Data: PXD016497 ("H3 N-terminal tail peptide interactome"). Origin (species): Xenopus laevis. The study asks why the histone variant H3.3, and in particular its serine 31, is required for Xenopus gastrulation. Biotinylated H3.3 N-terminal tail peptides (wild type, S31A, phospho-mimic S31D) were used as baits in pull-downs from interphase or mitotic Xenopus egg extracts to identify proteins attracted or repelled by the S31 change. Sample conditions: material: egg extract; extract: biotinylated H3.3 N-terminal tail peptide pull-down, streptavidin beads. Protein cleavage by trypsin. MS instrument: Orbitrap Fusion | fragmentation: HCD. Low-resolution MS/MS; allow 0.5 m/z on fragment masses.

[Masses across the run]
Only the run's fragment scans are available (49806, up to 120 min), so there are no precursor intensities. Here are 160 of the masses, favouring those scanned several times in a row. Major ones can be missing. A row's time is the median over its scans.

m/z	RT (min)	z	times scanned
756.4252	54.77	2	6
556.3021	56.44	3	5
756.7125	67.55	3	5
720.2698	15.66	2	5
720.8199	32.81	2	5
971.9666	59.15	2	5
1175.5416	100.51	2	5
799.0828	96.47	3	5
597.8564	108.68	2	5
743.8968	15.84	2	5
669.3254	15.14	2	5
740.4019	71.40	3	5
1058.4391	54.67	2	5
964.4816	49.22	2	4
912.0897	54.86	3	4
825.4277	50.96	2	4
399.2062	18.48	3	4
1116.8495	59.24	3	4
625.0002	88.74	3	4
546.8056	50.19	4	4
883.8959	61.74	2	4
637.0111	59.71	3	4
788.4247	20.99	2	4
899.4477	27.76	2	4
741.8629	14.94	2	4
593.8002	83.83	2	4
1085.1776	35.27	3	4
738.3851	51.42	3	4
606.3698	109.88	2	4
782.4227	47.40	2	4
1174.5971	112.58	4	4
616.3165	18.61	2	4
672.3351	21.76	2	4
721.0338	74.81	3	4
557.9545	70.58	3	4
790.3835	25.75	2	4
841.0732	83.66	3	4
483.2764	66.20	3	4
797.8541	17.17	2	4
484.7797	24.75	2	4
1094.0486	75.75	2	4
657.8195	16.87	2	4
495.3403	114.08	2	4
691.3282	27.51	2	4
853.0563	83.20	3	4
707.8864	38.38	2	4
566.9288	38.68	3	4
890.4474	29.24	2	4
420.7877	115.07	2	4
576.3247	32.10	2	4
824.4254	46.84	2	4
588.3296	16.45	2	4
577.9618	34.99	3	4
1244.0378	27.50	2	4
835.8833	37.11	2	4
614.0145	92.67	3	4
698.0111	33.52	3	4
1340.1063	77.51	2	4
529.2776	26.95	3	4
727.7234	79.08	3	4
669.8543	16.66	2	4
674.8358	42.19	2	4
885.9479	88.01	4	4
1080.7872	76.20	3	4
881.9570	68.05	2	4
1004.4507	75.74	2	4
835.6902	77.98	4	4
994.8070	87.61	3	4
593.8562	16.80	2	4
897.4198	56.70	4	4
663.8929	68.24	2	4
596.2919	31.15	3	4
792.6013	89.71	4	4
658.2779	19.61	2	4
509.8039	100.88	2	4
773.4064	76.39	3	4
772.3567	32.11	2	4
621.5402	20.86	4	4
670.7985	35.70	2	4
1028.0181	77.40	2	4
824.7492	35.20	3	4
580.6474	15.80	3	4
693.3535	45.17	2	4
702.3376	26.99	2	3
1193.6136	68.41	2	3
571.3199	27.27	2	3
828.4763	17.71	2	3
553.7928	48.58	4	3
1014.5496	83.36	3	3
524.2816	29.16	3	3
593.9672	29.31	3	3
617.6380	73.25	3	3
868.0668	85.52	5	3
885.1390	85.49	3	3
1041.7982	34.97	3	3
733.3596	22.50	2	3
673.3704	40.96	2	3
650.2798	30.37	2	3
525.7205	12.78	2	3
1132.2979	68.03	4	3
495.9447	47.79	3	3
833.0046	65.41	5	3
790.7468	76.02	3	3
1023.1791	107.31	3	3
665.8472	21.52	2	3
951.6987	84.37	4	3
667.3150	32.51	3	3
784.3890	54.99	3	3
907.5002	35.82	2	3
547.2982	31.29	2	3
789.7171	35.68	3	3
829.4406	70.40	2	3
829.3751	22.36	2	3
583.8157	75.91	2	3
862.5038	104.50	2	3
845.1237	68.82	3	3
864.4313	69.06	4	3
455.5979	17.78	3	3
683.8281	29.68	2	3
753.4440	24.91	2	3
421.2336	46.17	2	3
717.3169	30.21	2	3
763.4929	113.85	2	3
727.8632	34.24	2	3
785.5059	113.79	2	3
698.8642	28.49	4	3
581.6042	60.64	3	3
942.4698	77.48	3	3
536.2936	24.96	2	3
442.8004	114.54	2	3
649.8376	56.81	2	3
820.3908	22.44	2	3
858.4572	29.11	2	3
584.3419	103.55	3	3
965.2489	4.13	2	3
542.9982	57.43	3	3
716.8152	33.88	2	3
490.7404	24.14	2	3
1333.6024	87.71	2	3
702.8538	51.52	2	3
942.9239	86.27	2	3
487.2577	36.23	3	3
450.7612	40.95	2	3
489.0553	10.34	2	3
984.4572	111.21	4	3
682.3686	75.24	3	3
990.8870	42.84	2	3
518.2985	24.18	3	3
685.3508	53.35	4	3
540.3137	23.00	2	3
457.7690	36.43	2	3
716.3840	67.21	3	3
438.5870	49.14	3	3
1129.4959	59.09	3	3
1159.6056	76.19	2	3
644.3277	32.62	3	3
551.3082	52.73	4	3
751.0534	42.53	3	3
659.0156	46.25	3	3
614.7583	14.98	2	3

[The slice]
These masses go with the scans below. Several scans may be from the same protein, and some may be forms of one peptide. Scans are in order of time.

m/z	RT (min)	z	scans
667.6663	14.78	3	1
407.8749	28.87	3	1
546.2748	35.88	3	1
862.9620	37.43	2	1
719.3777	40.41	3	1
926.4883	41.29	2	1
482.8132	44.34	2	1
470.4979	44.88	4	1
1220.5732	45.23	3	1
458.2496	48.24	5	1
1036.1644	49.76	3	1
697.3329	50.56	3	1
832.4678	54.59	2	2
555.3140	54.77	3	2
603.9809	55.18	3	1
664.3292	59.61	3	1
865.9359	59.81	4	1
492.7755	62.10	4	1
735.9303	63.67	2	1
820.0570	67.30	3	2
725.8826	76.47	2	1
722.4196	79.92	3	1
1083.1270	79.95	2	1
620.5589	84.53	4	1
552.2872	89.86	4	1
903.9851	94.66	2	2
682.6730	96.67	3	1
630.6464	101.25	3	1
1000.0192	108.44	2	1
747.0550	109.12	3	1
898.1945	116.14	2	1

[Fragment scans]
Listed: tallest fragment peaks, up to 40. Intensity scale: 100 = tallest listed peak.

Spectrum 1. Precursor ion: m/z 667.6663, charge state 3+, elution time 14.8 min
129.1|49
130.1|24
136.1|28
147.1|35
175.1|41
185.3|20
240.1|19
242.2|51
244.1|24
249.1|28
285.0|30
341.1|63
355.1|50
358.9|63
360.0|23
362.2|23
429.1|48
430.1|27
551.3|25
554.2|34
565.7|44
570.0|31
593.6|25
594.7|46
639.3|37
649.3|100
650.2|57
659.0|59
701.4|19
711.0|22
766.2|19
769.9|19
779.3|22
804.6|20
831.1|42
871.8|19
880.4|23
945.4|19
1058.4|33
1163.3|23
What each peak is: -
Interpretation: unknown

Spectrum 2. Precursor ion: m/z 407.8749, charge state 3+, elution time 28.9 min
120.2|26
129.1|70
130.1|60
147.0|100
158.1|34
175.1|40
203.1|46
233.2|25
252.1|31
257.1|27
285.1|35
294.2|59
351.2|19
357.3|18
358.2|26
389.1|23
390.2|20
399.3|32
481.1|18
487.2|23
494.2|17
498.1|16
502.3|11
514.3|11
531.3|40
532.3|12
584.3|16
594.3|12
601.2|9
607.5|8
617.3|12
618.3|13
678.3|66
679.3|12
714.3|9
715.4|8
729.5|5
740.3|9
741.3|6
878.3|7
What each peak is: -
Interpretation: unassigned

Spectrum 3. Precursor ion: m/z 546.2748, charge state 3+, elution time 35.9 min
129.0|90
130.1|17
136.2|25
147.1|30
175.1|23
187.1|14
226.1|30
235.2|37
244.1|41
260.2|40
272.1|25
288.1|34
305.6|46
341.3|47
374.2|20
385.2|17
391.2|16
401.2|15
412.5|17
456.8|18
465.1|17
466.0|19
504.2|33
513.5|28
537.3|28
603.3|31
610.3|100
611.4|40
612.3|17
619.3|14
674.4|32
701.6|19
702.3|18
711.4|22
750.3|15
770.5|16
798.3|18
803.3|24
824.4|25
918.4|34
What each peak is: 175.1 -> y1, 272.1 -> y2, 385.2 -> y3, 610.3 -> y5, 305.6 -> y5²⁺, 711.4 -> y6, 770.5 -> y13²⁺, 235.2 -> b2, 465.1 -> b4, 798.3 -> b7, 674.4 -> b12-H2O²⁺, 513.5 -> y9²⁺ or y4, 611.4 -> y5+i
Interpretation: PHDDFADKTPQLPR
Conf.: near certain

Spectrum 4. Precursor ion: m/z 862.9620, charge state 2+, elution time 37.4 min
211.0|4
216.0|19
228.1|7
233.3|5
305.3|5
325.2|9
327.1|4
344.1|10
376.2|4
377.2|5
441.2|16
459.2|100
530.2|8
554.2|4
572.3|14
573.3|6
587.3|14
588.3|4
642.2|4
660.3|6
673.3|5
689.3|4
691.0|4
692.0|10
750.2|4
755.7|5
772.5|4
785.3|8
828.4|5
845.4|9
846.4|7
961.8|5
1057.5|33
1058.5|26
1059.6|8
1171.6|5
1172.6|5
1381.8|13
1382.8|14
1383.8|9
What each peak is: 305.3 -> y3, 376.2 -> y4, 572.3 -> y6, 673.3 -> y7, 772.5 -> y8, 1057.5 -> y11, 1171.6 -> y12, 1381.8 -> y14, 216.0 -> b2, 344.1 -> b3, 441.2 -> b4, 327.1 -> b3-NH3, 573.3 -> y6+i, 1058.5 -> y11+i, 1382.8 -> y14+i
Interpretation: SQQPLNPSTVTPVASAK
Conf.: near certain

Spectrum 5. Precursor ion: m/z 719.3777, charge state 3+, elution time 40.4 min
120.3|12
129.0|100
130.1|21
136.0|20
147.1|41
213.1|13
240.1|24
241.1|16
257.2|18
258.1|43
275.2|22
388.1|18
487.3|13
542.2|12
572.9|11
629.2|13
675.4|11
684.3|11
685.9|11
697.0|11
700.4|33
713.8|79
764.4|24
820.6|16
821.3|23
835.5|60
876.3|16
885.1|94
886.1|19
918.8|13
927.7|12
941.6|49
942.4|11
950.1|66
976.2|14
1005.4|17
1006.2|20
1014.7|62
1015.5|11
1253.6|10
What each peak is: 147.1 -> y1, 275.2 -> y2, 388.1 -> y3, 487.3 -> y4, 572.9 -> y10²⁺, 700.4 -> y13²⁺, 764.4 -> y14²⁺, 821.3 -> y15²⁺, 950.1 -> y17²⁺, 1014.7 -> y18²⁺, 258.1 -> b2, 542.2 -> b10²⁺, 835.5 -> b15²⁺, 885.1 -> b16²⁺, 941.6 -> b17²⁺, 129.0 -> y1-H2O, 257.2 -> y2-H2O, 240.1 -> b2-H2O, 629.2 -> b5 or y11²⁺, 1005.4 -> b18²⁺ or y18-H2O²⁺, 713.8 -> precursor-H2O³⁺
Interpretation: KEEELQAALARGDEEVLQK
Conf.: near certain

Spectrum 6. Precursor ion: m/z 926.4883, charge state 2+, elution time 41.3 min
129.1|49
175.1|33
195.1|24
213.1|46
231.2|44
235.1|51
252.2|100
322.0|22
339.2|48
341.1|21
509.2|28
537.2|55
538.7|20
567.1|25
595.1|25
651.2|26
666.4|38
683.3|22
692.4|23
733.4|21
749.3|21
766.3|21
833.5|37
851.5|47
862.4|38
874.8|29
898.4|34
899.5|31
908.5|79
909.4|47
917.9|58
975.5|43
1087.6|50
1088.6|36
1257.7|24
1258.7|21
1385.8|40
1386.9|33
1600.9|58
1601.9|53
What each peak is: 175.1 -> y1, 1087.6 -> y10, 1257.7 -> y12, 1385.8 -> y14, 1600.9 -> y16, 252.2 -> b2, 339.2 -> b3, 235.1 -> b2-NH3, 917.9 -> precursor-H2O²⁺, 1088.6 -> y10+i, 1258.7 -> y12+i, 1386.9 -> y14+i, 1601.9 -> y16+i
Interpretation: NHSQGAGIIVSNGESILR
Conf.: very likely

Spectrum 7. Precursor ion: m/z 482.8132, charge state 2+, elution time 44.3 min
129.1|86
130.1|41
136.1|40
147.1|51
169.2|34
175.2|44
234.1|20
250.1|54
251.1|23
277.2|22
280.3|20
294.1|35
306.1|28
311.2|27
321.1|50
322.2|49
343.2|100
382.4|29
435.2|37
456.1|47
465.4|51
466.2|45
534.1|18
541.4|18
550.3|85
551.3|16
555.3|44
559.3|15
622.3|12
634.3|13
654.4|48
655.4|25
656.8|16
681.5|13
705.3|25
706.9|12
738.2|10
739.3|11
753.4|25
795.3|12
What each peak is: 147.1 -> y1, 343.2 -> y3, 456.1 -> y4, 555.3 -> y5, 654.4 -> y6, 753.4 -> y7, 311.2 -> b3, 622.3 -> b6, 129.1 -> y1-H2O, 294.1 -> b3-NH3, 655.4 -> y6+i
Interpretation: NPVVVIPVK
Conf.: near certain

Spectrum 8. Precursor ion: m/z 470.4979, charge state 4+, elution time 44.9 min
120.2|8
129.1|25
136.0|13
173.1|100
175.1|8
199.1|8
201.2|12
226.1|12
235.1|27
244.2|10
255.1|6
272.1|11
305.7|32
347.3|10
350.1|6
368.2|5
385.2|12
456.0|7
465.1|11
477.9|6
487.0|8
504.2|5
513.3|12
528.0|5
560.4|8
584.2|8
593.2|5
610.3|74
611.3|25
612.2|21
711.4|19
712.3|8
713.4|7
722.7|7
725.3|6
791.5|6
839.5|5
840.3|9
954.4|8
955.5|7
What each peak is: 175.1 -> y1, 272.1 -> y2, 385.2 -> y3, 513.3 -> y4, 610.3 -> y5, 305.7 -> y5²⁺, 711.4 -> y6, 839.5 -> y7, 954.4 -> y8, 477.9 -> y8²⁺, 722.7 -> y12²⁺, 791.5 -> y13²⁺, 528.0 -> y13³⁺, 840.3 -> y14²⁺, 560.4 -> y14³⁺, 201.2 -> b2, 255.1 -> y2-NH3, 368.2 -> y3-NH3, 593.2 -> y5-NH3, 173.1 -> a2, 120.2 -> Imm-F, 611.3 -> y5+i, 712.3 -> y6+i
Interpretation: SLPHDDFIDKTPQLPR
Conf.: near certain

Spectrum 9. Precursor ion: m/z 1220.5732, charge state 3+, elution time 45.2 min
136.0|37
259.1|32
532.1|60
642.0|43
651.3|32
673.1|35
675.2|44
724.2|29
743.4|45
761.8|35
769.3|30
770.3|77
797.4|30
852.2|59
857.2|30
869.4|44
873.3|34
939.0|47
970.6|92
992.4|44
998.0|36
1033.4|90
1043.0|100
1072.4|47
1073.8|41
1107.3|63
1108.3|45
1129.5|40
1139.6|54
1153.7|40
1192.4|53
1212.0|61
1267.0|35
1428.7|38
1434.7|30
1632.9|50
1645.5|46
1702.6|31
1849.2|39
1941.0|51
What each peak is: -
Interpretation: no reliable match

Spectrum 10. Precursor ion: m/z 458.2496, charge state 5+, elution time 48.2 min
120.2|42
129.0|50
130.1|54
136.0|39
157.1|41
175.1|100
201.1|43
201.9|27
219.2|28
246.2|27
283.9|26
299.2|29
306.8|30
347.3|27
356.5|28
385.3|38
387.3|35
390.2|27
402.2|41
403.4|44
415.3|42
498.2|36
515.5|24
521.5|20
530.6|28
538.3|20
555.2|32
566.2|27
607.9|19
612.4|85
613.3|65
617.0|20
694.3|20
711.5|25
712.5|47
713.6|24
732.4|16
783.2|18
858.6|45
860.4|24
What each peak is: 175.1 -> y1, 402.2 -> y3, 612.4 -> y5, 306.8 -> y5²⁺, 711.5 -> y6, 356.5 -> y6²⁺, 858.6 -> y7, 712.5 -> y12²⁺, 201.1 -> b2, 157.1 -> y1-H2O, 694.3 -> y6-NH3, 538.3 -> b10-NH3²⁺ or b10-H2O²⁺, 120.2 -> Imm-F
Interpretation: ISNEHSPVDLEAHFVPLVKR
Conf.: very likely

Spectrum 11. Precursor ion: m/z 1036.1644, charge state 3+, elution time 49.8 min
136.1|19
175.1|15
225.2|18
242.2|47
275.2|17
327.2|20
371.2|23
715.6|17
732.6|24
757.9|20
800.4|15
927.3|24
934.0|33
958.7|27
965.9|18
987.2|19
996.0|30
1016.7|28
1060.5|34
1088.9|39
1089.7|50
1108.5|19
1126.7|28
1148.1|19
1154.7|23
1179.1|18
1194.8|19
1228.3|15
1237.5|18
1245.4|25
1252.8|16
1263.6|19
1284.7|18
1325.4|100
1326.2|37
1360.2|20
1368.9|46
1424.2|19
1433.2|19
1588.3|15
What each peak is: 1060.5 -> y9, 1088.9 -> y20²⁺, 1154.7 -> y21²⁺, 1325.4 -> y24²⁺, 1368.9 -> y25²⁺, 1433.2 -> y26²⁺, 242.2 -> b2, 371.2 -> b3, 996.0 -> y18-H2O²⁺, 1424.2 -> y26-H2O²⁺, 225.2 -> b2-NH3, 732.6 -> b14-H2O²⁺, 958.7 -> b18-H2O²⁺, 136.1 -> Imm-Y
Interpretation: LQESPEDMPAGQTPHTTILYGHNDLVDK
Conf.: toss-up

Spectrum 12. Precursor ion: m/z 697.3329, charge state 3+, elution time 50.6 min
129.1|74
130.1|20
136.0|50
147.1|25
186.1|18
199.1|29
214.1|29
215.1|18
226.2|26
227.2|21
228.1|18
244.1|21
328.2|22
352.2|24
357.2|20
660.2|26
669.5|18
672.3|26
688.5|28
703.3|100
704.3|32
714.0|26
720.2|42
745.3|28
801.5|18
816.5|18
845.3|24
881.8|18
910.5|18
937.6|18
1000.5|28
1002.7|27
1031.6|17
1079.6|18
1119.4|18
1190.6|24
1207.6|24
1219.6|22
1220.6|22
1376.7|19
What each peak is: -
Interpretation: unknown

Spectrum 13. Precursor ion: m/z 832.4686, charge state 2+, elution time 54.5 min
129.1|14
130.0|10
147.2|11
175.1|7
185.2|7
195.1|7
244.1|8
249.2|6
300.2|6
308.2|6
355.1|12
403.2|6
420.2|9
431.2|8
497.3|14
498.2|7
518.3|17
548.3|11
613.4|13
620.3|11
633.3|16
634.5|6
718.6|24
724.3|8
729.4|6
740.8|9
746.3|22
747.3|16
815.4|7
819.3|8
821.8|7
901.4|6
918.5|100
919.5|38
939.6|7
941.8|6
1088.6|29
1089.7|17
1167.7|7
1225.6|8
What each peak is: 175.1 -> y1, 497.3 -> y5, 724.3 -> y8, 918.5 -> y10, 1088.6 -> y12, 1225.6 -> y13, 613.4 -> y13²⁺, 718.6 -> y15²⁺, 633.3 -> b6, 746.3 -> b7, 1167.7 -> b12, 901.4 -> y10-NH3, 308.2 -> b3-H2O, 729.4 -> b7-NH3, 548.3 -> a5, 815.4 -> a8, 919.5 -> y10+i, 1089.7 -> y12+i
Interpretation: IDPLHGLPPGAVPPGAR
Conf.: near certain

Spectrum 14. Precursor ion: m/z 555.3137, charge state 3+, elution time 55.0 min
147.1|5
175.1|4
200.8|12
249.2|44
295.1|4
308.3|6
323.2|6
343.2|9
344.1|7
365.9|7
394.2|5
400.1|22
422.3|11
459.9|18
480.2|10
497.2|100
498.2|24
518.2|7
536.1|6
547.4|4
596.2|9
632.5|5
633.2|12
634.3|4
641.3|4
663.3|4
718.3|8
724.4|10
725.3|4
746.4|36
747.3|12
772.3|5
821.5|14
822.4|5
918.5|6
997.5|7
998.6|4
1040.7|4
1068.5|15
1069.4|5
Same neutral mass as scan 13, in a different charge state and at about the same time. The peaks in common include that scan's b6, b7, y1, y5, y8 and y10.
What each peak is: 175.1 -> y1, 400.1 -> y4, 200.8 -> y4²⁺, 497.2 -> y5, 249.2 -> y5²⁺, 596.2 -> y6, 724.4 -> y8, 821.5 -> y9, 918.5 -> y10, 459.9 -> y10²⁺, 633.2 -> b6, 746.4 -> b7, 422.3 -> b8²⁺, 997.5 -> b10, 1068.5 -> b11, 480.2 -> y5-NH3, 718.3 -> y15²⁺ or a7, 498.2 -> y5+i, 634.3 -> b6+i, 725.3 -> y8+i, 747.3 -> b7+i, 822.4 -> y9+i, 998.6 -> b10+i, 1069.4 -> b11+i
Interpretation: IDPLHGLPPGAVPPGAR
Conf.: near certain

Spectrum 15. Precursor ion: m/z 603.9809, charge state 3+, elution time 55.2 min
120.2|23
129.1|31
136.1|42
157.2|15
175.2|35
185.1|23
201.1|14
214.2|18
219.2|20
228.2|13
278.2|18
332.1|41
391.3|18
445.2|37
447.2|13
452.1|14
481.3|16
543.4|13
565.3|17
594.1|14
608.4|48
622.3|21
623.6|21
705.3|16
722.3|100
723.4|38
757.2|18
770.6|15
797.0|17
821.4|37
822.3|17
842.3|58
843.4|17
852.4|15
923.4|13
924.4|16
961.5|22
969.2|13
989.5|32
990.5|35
What each peak is: 332.1 -> y3, 445.2 -> y4, 608.4 -> y5, 722.3 -> y6, 821.4 -> y7, 623.6 -> y11²⁺, 228.2 -> b3, 452.1 -> b5, 565.3 -> b6, 622.3 -> b7, 842.3 -> b9, 989.5 -> b10, 797.0 -> b15²⁺, 129.1 -> y1-H2O, 201.1 -> y2-NH3, 705.3 -> y6-NH3, 136.1 -> Imm-Y, 822.3 -> y7+i, 843.4 -> b9+i
Interpretation: VAGHSLGYGFVNYLNAK
Conf.: near certain

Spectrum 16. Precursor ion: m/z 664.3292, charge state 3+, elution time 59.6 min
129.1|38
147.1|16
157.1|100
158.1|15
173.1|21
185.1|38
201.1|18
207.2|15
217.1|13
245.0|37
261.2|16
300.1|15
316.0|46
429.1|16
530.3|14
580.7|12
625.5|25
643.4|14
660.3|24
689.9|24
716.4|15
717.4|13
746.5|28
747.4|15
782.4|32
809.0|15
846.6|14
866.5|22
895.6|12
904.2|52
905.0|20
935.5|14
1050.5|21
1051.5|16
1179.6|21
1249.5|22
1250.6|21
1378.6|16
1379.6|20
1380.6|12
What each peak is: 147.1 -> y1, 261.2 -> y2, 530.3 -> y4, 935.5 -> y7, 1050.5 -> y8, 1249.5 -> y10, 625.5 -> y10²⁺, 1378.6 -> y11, 689.9 -> y11²⁺, 746.5 -> y12²⁺, 782.4 -> y13²⁺, 846.6 -> y14²⁺, 904.2 -> y15²⁺, 185.1 -> b2, 300.1 -> b3, 429.1 -> b4, 129.1 -> y1-H2O, 157.1 -> a2, 1051.5 -> y8+i, 1250.6 -> y10+i
Interpretation: ALDEALEAQDEFERLNK
Conf.: near certain

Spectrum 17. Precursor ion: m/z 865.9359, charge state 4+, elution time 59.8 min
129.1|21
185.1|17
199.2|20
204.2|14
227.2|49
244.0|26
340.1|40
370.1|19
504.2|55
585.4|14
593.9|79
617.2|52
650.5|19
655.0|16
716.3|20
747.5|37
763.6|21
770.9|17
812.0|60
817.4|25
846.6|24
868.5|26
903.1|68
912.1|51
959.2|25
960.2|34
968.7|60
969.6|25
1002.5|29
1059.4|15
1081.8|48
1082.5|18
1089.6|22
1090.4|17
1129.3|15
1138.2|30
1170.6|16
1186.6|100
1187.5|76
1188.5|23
What each peak is: 204.2 -> y2, 504.2 -> y5, 617.2 -> y6, 716.3 -> y7, 817.4 -> y8, 1002.5 -> y10, 1089.6 -> y11, 1186.6 -> y12, 593.9 -> y12²⁺, 650.5 -> y13²⁺, 763.6 -> y15²⁺, 655.0 -> b12²⁺, 747.5 -> b14²⁺, 812.0 -> b15²⁺, 868.5 -> b16²⁺, 912.1 -> b17²⁺, 968.7 -> b18²⁺, 1081.8 -> b20²⁺, 1138.2 -> b21²⁺, 129.1 -> y1-H2O, 903.1 -> b17-H2O²⁺, 1129.3 -> b21-H2O²⁺, 1187.5 -> y12+i
Interpretation: AVLGNKEHQSEN(deam)GQEISLPELPSGQTVIGQDGK
Conf.: likely
Runners-up: AVLGN(deam)KEHQSENGQEISLPELPSGQTVIGQDGK (long shot); AVLGNKEHQ(deam)SENGQEISLPELPSGQTVIGQDGK (long shot)

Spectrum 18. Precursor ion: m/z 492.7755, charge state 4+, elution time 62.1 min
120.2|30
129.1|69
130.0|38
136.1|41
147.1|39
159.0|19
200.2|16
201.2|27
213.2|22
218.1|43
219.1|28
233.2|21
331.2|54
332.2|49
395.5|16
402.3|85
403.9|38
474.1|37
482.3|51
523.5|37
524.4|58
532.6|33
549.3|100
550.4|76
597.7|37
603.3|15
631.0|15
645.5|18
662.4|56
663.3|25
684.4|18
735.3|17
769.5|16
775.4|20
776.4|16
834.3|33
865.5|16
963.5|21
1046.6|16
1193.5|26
What each peak is: 147.1 -> y1, 218.1 -> y2, 331.2 -> y3, 402.3 -> y4, 549.3 -> y5, 662.4 -> y6, 775.4 -> y7, 200.2 -> b2, 735.3 -> b6, 834.3 -> b7, 963.5 -> b8, 482.3 -> b8²⁺, 532.6 -> b9²⁺, 1193.5 -> b10, 597.7 -> b10²⁺, 474.1 -> b12³⁺, 129.1 -> y1-H2O, 201.2 -> y2-NH3, 120.2 -> Imm-F, 136.1 -> Imm-Y, 663.3 -> y6+i
Interpretation: KARESYVETELIFALAK
Conf.: near certain

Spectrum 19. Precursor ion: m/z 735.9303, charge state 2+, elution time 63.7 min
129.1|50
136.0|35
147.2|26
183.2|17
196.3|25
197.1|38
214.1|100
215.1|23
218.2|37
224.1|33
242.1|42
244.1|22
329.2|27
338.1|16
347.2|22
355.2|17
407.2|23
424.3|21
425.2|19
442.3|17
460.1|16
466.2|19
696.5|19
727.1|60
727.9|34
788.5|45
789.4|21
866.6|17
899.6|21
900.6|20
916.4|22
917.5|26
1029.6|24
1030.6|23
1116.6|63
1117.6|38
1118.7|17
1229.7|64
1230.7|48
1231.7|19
What each peak is: 147.2 -> y1, 218.2 -> y2, 347.2 -> y3, 788.5 -> y7, 916.4 -> y8, 1029.6 -> y9, 1116.6 -> y10, 1229.7 -> y11, 242.1 -> b2, 355.2 -> b3, 442.3 -> b4, 129.1 -> y1-H2O, 329.2 -> y3-H2O, 899.6 -> y8-NH3, 224.1 -> b2-H2O, 338.1 -> b3-NH3, 424.3 -> b4-H2O, 214.1 -> a2, 727.1 -> precursor-H2O²⁺, 789.4 -> y7+i, 1117.6 -> y10+i, 1230.7 -> y11+i
Interpretation: QILSLQSQLIEAK
Conf.: near certain

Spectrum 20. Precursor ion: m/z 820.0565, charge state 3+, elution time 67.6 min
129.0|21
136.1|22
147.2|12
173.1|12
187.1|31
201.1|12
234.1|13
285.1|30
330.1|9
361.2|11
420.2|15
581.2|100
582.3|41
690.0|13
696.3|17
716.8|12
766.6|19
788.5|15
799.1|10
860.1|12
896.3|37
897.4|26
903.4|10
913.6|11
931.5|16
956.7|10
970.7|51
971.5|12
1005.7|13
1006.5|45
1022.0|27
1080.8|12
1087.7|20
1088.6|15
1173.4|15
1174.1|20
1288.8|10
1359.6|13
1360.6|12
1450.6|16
What each peak is: 147.2 -> y1, 234.1 -> y2, 581.2 -> y5, 696.3 -> y6, 896.3 -> y8, 970.7 -> y18²⁺, 1006.5 -> y19²⁺, 1087.7 -> y20²⁺, 1173.4 -> y22²⁺, 285.1 -> b3, 690.0 -> b13²⁺, 129.0 -> y1-H2O, 420.2 -> a4, 716.8 -> b14-NH3²⁺ or b14-H2O²⁺, 136.1 -> Imm-Y, 582.3 -> y5+i, 897.4 -> y8+i
Interpretation: LGNYAGAVRDCEEAISIDPSYSK
Conf.: very likely

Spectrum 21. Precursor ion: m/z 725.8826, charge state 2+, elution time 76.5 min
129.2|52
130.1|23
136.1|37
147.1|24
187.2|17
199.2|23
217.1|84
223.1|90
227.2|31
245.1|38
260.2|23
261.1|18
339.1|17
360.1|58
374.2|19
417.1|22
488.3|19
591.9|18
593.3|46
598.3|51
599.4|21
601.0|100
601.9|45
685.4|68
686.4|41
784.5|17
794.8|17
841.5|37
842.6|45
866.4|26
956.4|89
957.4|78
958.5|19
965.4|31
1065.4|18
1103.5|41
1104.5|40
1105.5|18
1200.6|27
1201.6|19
What each peak is: 147.1 -> y1, 260.2 -> y2, 598.3 -> y5, 685.4 -> y6, 784.5 -> y7, 841.5 -> y8, 956.4 -> y9, 1103.5 -> y10, 1200.6 -> y11, 601.0 -> y11²⁺, 591.9 -> y11-H2O²⁺, 223.1 -> a2, 136.1 -> Imm-Y, 599.4 -> y5+i, 1201.6 -> y11+i
Interpretation: SYPFDGVSPLQLK
Conf.: near certain

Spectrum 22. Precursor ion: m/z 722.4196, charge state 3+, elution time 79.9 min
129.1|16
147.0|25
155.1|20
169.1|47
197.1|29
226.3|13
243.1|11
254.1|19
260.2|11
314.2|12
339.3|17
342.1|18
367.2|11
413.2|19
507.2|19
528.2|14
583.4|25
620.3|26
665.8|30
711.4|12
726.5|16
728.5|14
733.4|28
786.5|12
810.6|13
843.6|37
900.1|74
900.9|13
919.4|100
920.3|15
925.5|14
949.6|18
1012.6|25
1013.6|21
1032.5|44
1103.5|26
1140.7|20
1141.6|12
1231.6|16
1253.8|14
What each peak is: 147.0 -> y1, 260.2 -> y2, 583.4 -> y5, 711.4 -> y6, 810.6 -> y7, 925.5 -> y8, 1012.6 -> y9, 1140.7 -> y10, 1253.8 -> y11, 728.5 -> y13²⁺, 843.6 -> y15²⁺, 900.1 -> y16²⁺, 949.6 -> y17²⁺, 665.8 -> y18³⁺, 367.2 -> b4, 129.1 -> y1-H2O, 243.1 -> y2-NH3, 339.3 -> a4, 1141.6 -> y10+i
Interpretation: IGPVLDDTTLQSDVKPILLK
Conf.: near certain

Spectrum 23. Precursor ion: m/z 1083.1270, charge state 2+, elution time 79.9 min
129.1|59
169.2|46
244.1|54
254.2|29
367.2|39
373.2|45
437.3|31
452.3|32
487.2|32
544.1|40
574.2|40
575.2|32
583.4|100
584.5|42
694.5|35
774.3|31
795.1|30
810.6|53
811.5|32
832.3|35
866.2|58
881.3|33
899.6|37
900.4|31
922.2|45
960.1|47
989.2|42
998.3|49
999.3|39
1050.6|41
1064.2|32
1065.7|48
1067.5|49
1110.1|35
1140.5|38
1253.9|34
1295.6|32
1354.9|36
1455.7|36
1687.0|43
Same neutral mass as scan 22, at another charge and at about the same time. Recurring here: that scan's b4, y5, y7, y10 and y11.
What each peak is: 373.2 -> y3, 583.4 -> y5, 810.6 -> y7, 1140.5 -> y10, 1253.9 -> y11, 1354.9 -> y12, 1455.7 -> y13, 998.3 -> y18²⁺, 367.2 -> b4, 129.1 -> y1-H2O, 584.5 -> y5+i
Interpretation: IGPVLDDTTLQSDVKPILLK
Conf.: very likely

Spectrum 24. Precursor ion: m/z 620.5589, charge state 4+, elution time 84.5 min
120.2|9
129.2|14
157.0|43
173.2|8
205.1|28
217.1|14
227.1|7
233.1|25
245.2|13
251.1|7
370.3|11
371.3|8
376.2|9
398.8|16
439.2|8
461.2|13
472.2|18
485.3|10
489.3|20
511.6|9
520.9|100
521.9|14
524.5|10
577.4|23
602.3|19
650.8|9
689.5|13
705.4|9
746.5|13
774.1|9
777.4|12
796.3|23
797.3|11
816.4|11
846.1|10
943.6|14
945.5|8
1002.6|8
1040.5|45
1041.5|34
What each peak is: 376.2 -> y3, 489.3 -> y4, 602.3 -> y5, 370.3 -> y6²⁺, 796.3 -> y7, 398.8 -> y7²⁺, 943.6 -> y8, 1040.5 -> y9, 520.9 -> y9²⁺, 577.4 -> y10²⁺, 650.8 -> y11²⁺, 774.1 -> y13²⁺, 945.5 -> y16²⁺, 233.1 -> b2, 705.4 -> b6, 157.0 -> y1-H2O, 205.1 -> a2, 120.2 -> Imm-F, 797.3 -> y7+i, 1041.5 -> y9+i
Interpretation: TMTQKDVEDMFLPFGHIINSR
Conf.: near certain

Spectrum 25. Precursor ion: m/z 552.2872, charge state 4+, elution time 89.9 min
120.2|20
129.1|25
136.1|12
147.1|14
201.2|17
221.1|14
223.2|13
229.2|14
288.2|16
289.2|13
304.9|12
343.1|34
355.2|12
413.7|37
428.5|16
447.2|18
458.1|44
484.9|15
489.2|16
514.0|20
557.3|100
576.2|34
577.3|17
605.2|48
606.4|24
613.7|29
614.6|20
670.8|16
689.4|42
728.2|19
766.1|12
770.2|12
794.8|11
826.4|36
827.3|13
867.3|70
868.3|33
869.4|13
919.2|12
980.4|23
What each peak is: 447.2 -> y4, 576.2 -> y5, 689.4 -> y6, 826.4 -> y7, 413.7 -> y7²⁺, 514.0 -> y9²⁺, 557.3 -> y10²⁺, 613.7 -> y11²⁺, 670.8 -> y12²⁺, 728.2 -> y13²⁺, 129.1 -> b2²⁺, 343.1 -> b3, 458.1 -> b4, 605.2 -> b5, 867.3 -> b7, 980.4 -> b8, 606.4 -> b5+i, 827.3 -> y7+i, 868.3 -> b7+i
Interpretation: VRSDFFDLLSSLHLEGQSR
Conf.: near certain

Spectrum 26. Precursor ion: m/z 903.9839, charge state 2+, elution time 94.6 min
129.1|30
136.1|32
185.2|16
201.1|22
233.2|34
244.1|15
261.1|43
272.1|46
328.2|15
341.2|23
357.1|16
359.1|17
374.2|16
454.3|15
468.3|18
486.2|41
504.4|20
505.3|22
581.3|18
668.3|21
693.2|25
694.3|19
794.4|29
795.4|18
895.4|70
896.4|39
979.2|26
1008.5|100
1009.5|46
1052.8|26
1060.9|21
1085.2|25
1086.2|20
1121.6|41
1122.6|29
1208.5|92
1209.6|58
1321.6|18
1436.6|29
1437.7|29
What each peak is: 505.3 -> y5, 693.2 -> y7, 794.4 -> y8, 895.4 -> y9, 1008.5 -> y10, 1121.6 -> y11, 1208.5 -> y12, 1321.6 -> y13, 1436.6 -> y14, 272.1 -> b3, 486.2 -> b5, 468.3 -> b5-H2O, 581.3 -> b6-H2O, 668.3 -> b7-H2O, 244.1 -> a3, 795.4 -> y8+i, 896.4 -> y9+i, 1009.5 -> y10+i, 1122.6 -> y11+i, 1209.6 -> y12+i, 1437.7 -> y14+i
Interpretation: TGIVDISILTTGMSATAR
Conf.: near certain

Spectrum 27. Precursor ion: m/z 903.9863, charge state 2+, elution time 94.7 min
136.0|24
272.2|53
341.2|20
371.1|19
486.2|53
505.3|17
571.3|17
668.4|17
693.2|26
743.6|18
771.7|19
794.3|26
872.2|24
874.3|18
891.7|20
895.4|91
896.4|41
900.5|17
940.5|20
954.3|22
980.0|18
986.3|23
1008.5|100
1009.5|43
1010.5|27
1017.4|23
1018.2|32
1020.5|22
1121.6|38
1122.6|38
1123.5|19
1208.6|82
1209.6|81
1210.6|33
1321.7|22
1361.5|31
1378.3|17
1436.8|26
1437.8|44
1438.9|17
Same precursor as scan 26 and at about the same time. The peaks in common include that scan's y7, y8, y9, y10, y11, y12, y13 and y14.
What each peak is: 505.3 -> y5, 693.2 -> y7, 794.3 -> y8, 895.4 -> y9, 1008.5 -> y10, 1121.6 -> y11, 1208.6 -> y12, 1321.7 -> y13, 1436.8 -> y14, 272.2 -> b3, 371.1 -> b4, 486.2 -> b5, 668.4 -> b7-H2O, 571.3 -> a6, 896.4 -> y9+i, 1009.5 -> y10+i
Interpretation: TGIVDISILTTGMSATAR
Conf.: near certain

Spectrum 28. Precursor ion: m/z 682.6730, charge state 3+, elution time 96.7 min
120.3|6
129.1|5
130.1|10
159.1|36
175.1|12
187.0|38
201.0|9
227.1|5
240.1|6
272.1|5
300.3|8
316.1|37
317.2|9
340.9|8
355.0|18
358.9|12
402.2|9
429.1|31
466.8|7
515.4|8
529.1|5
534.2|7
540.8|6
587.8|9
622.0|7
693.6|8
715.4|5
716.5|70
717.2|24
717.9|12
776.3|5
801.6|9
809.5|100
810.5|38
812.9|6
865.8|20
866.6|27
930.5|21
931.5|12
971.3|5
What each peak is: 175.1 -> y1, 402.2 -> y6²⁺, 466.8 -> y7²⁺, 587.8 -> y9²⁺, 716.5 -> y12²⁺, 809.5 -> y13²⁺, 865.8 -> y14²⁺, 930.5 -> y15²⁺, 187.0 -> b2, 316.1 -> b3, 429.1 -> b4, 120.3 -> Imm-F, 159.1 -> Imm-W
Interpretation: DAELWASVLEENNPFRR
Conf.: near certain

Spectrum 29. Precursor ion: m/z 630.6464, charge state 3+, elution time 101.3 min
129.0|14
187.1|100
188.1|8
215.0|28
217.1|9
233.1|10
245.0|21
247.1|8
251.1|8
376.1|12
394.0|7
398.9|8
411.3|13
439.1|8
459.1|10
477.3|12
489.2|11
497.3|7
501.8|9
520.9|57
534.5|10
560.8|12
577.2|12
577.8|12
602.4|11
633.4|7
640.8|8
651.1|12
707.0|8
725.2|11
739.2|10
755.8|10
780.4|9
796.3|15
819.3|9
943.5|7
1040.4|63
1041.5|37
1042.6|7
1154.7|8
Relative to scan 24, the neutral mass is about 589.29 Da lighter. Recurring here: that scan's y5, y7, y7²⁺, y8, y9, y9²⁺, y10²⁺ and y11²⁺.
What each peak is: 376.1 -> y3, 489.2 -> y4, 602.4 -> y5, 739.2 -> y6, 796.3 -> y7, 398.9 -> y7²⁺, 943.5 -> y8, 1040.4 -> y9, 520.9 -> y9²⁺, 577.2 -> y10²⁺, 651.1 -> y11²⁺, 215.0 -> b2, 459.1 -> b4, 187.1 -> a2, 245.0 -> y2-NH3 or y4²⁺, 1041.5 -> y9+i
Interpretation: DVEDMFLPFGHIINSR
Conf.: near certain

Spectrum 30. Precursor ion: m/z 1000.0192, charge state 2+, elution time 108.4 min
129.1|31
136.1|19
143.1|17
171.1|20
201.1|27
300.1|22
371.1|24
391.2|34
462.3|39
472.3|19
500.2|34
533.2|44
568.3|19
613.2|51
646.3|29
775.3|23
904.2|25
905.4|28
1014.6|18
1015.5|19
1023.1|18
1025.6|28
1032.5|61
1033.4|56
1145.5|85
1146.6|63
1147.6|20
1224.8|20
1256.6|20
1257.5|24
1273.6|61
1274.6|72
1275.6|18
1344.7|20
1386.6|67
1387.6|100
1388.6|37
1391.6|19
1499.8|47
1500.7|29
What each peak is: 391.2 -> y3, 462.3 -> y4, 533.2 -> y5, 646.3 -> y6, 775.3 -> y7, 904.2 -> y8, 1032.5 -> y9, 1145.5 -> y10, 1273.6 -> y11, 1386.6 -> y12, 1499.8 -> y13, 171.1 -> b2, 300.1 -> b3, 371.1 -> b4, 500.2 -> b5, 613.2 -> b6, 1224.8 -> b11, 1015.5 -> y9-NH3, 1256.6 -> y11-NH3, 143.1 -> a2, 472.3 -> a5, 1146.6 -> y10+i, 1500.7 -> y13+i
Interpretation: GLEAEILQLQEELAASER
Conf.: near certain

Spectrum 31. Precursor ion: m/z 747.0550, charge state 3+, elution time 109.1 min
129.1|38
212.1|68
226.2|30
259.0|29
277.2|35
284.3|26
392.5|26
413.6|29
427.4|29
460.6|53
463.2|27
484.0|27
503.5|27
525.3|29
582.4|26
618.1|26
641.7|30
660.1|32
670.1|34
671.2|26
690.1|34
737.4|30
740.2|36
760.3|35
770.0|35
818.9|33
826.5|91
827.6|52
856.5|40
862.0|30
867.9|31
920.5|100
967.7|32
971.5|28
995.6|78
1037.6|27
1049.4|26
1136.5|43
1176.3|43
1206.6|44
What each peak is: -
Interpretation: no confident match

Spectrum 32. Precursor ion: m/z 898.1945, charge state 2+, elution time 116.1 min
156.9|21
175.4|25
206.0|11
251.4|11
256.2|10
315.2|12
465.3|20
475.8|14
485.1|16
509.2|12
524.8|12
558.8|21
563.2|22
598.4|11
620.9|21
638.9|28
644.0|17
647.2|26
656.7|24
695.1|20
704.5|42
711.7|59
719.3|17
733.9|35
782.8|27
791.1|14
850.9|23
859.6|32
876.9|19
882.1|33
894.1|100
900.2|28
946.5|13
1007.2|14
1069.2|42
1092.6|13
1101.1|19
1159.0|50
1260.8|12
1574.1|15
What each peak is: -
Interpretation: no peptide assigned

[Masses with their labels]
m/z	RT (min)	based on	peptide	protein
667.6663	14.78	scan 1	unassigned	-
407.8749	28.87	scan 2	unassigned	-
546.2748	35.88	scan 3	PHDDFADKTPQLPR	a variant or close relative of myef2.L
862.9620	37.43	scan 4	SQQPLNPSTVTPVASAK	scyl2.L
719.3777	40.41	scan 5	KEEELQAALARGDEEVLQK	myh10.S
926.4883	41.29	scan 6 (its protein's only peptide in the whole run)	NHSQGAGIIVSNGESILR	wbp2nl.S (rests on one peptide)
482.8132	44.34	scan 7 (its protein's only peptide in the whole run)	NPVVVIPVK	edc4.S (rests on one peptide)
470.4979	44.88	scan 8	SLPHDDFIDKTPQLPR	myef2.L
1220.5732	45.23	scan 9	unassigned	-
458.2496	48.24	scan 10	ISNEHSPVDLEAHFVPLVKR	Uncharacterized protein (A0A974CG04)
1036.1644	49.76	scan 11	LQESPEDMPAGQTPHTTILYGHNDLVDK (uncertain)	mcm4-b, if the peptide is right
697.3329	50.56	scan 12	unassigned	-
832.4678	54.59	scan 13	IDPLHGLPPGAVPPGAR	psmf1.L
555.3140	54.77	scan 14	IDPLHGLPPGAVPPGAR	psmf1.L
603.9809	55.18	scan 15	VAGHSLGYGFVNYLNAK	elavl1-b
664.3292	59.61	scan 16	ALDEALEAQDEFERLNK	myh10.S
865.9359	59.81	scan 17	AVLGNKEHQSEN(deam)GQEISLPELPSGQTVIGQDGK (site uncertain)	siva1.S
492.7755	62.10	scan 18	KARESYVETELIFALAK	cltc.S
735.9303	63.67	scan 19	QILSLQSQLIEAK	myh10.S
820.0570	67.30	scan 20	LGNYAGAVRDCEEAISIDPSYSK	sgta.S
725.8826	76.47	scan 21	SYPFDGVSPLQLK	siva1.S
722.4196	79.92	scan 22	IGPVLDDTTLQSDVKPILLK	a variant or close relative of Uncharacterized protein (A0A974CG04)
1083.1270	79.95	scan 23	IGPVLDDTTLQSDVKPILLK	a variant or close relative of Uncharacterized protein (A0A974CG04)
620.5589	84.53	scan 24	TMTQKDVEDMFLPFGHIINSR	elavl1-b (or a close relative)
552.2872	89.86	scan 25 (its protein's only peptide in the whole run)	VRSDFFDLLSSLHLEGQSR	Transcription elongation regulator 1 (A0A8J1MTI0) (rests on one peptide)
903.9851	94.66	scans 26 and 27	TGIVDISILTTGMSATAR	mcm4-b (or a close relative)
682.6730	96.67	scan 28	DAELWASVLEENNPFRR	a variant or close relative of cltc.S
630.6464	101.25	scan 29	DVEDMFLPFGHIINSR	elavl1-b (or a close relative)
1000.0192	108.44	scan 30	GLEAEILQLQEELAASER	myh10.S
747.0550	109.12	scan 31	unassigned	-
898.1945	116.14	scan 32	unassigned	-

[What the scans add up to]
- Scans 3 and 8: 2 peptides of MGC131089 protein (myef2.L, Q32NK0) or of its close relatives.
- Scans 5, 16, 19 and 30: 4 peptides of Myosin, heavy chain 10, Non-muscle S homeolog isoform X1 (myh10.S, A0A1L8EN71). These scans cover residues 1104-1122, 1381-1393, 1507-1523 and 1700-1717 of its 1993 residues.
- Scans 10, 22 and 23: 2 peptides of Uncharacterized protein (XELAEV_18035488mg, A0A974CG04) or of its close relatives.
- Scans 15, 24 and 29: 3 peptides of ELAV-like protein 1-B (elavl1-b, Q5U259). These scans cover residues 56-72 and 116-136 of its 326 residues. 2 of the peptides could also come from a close relative.
- Scans 17 and 21: 2 peptides of Uncharacterized protein LOC100049128 isoform X1 (siva1.S, A0A8J1LMK9). These scans cover residues 5-17 and 52-84 of its 196 residues.
- Scans 18 and 28: 2 peptides of Clathrin heavy chain (cltc.S, A0A8J1MF51) or of its close relatives.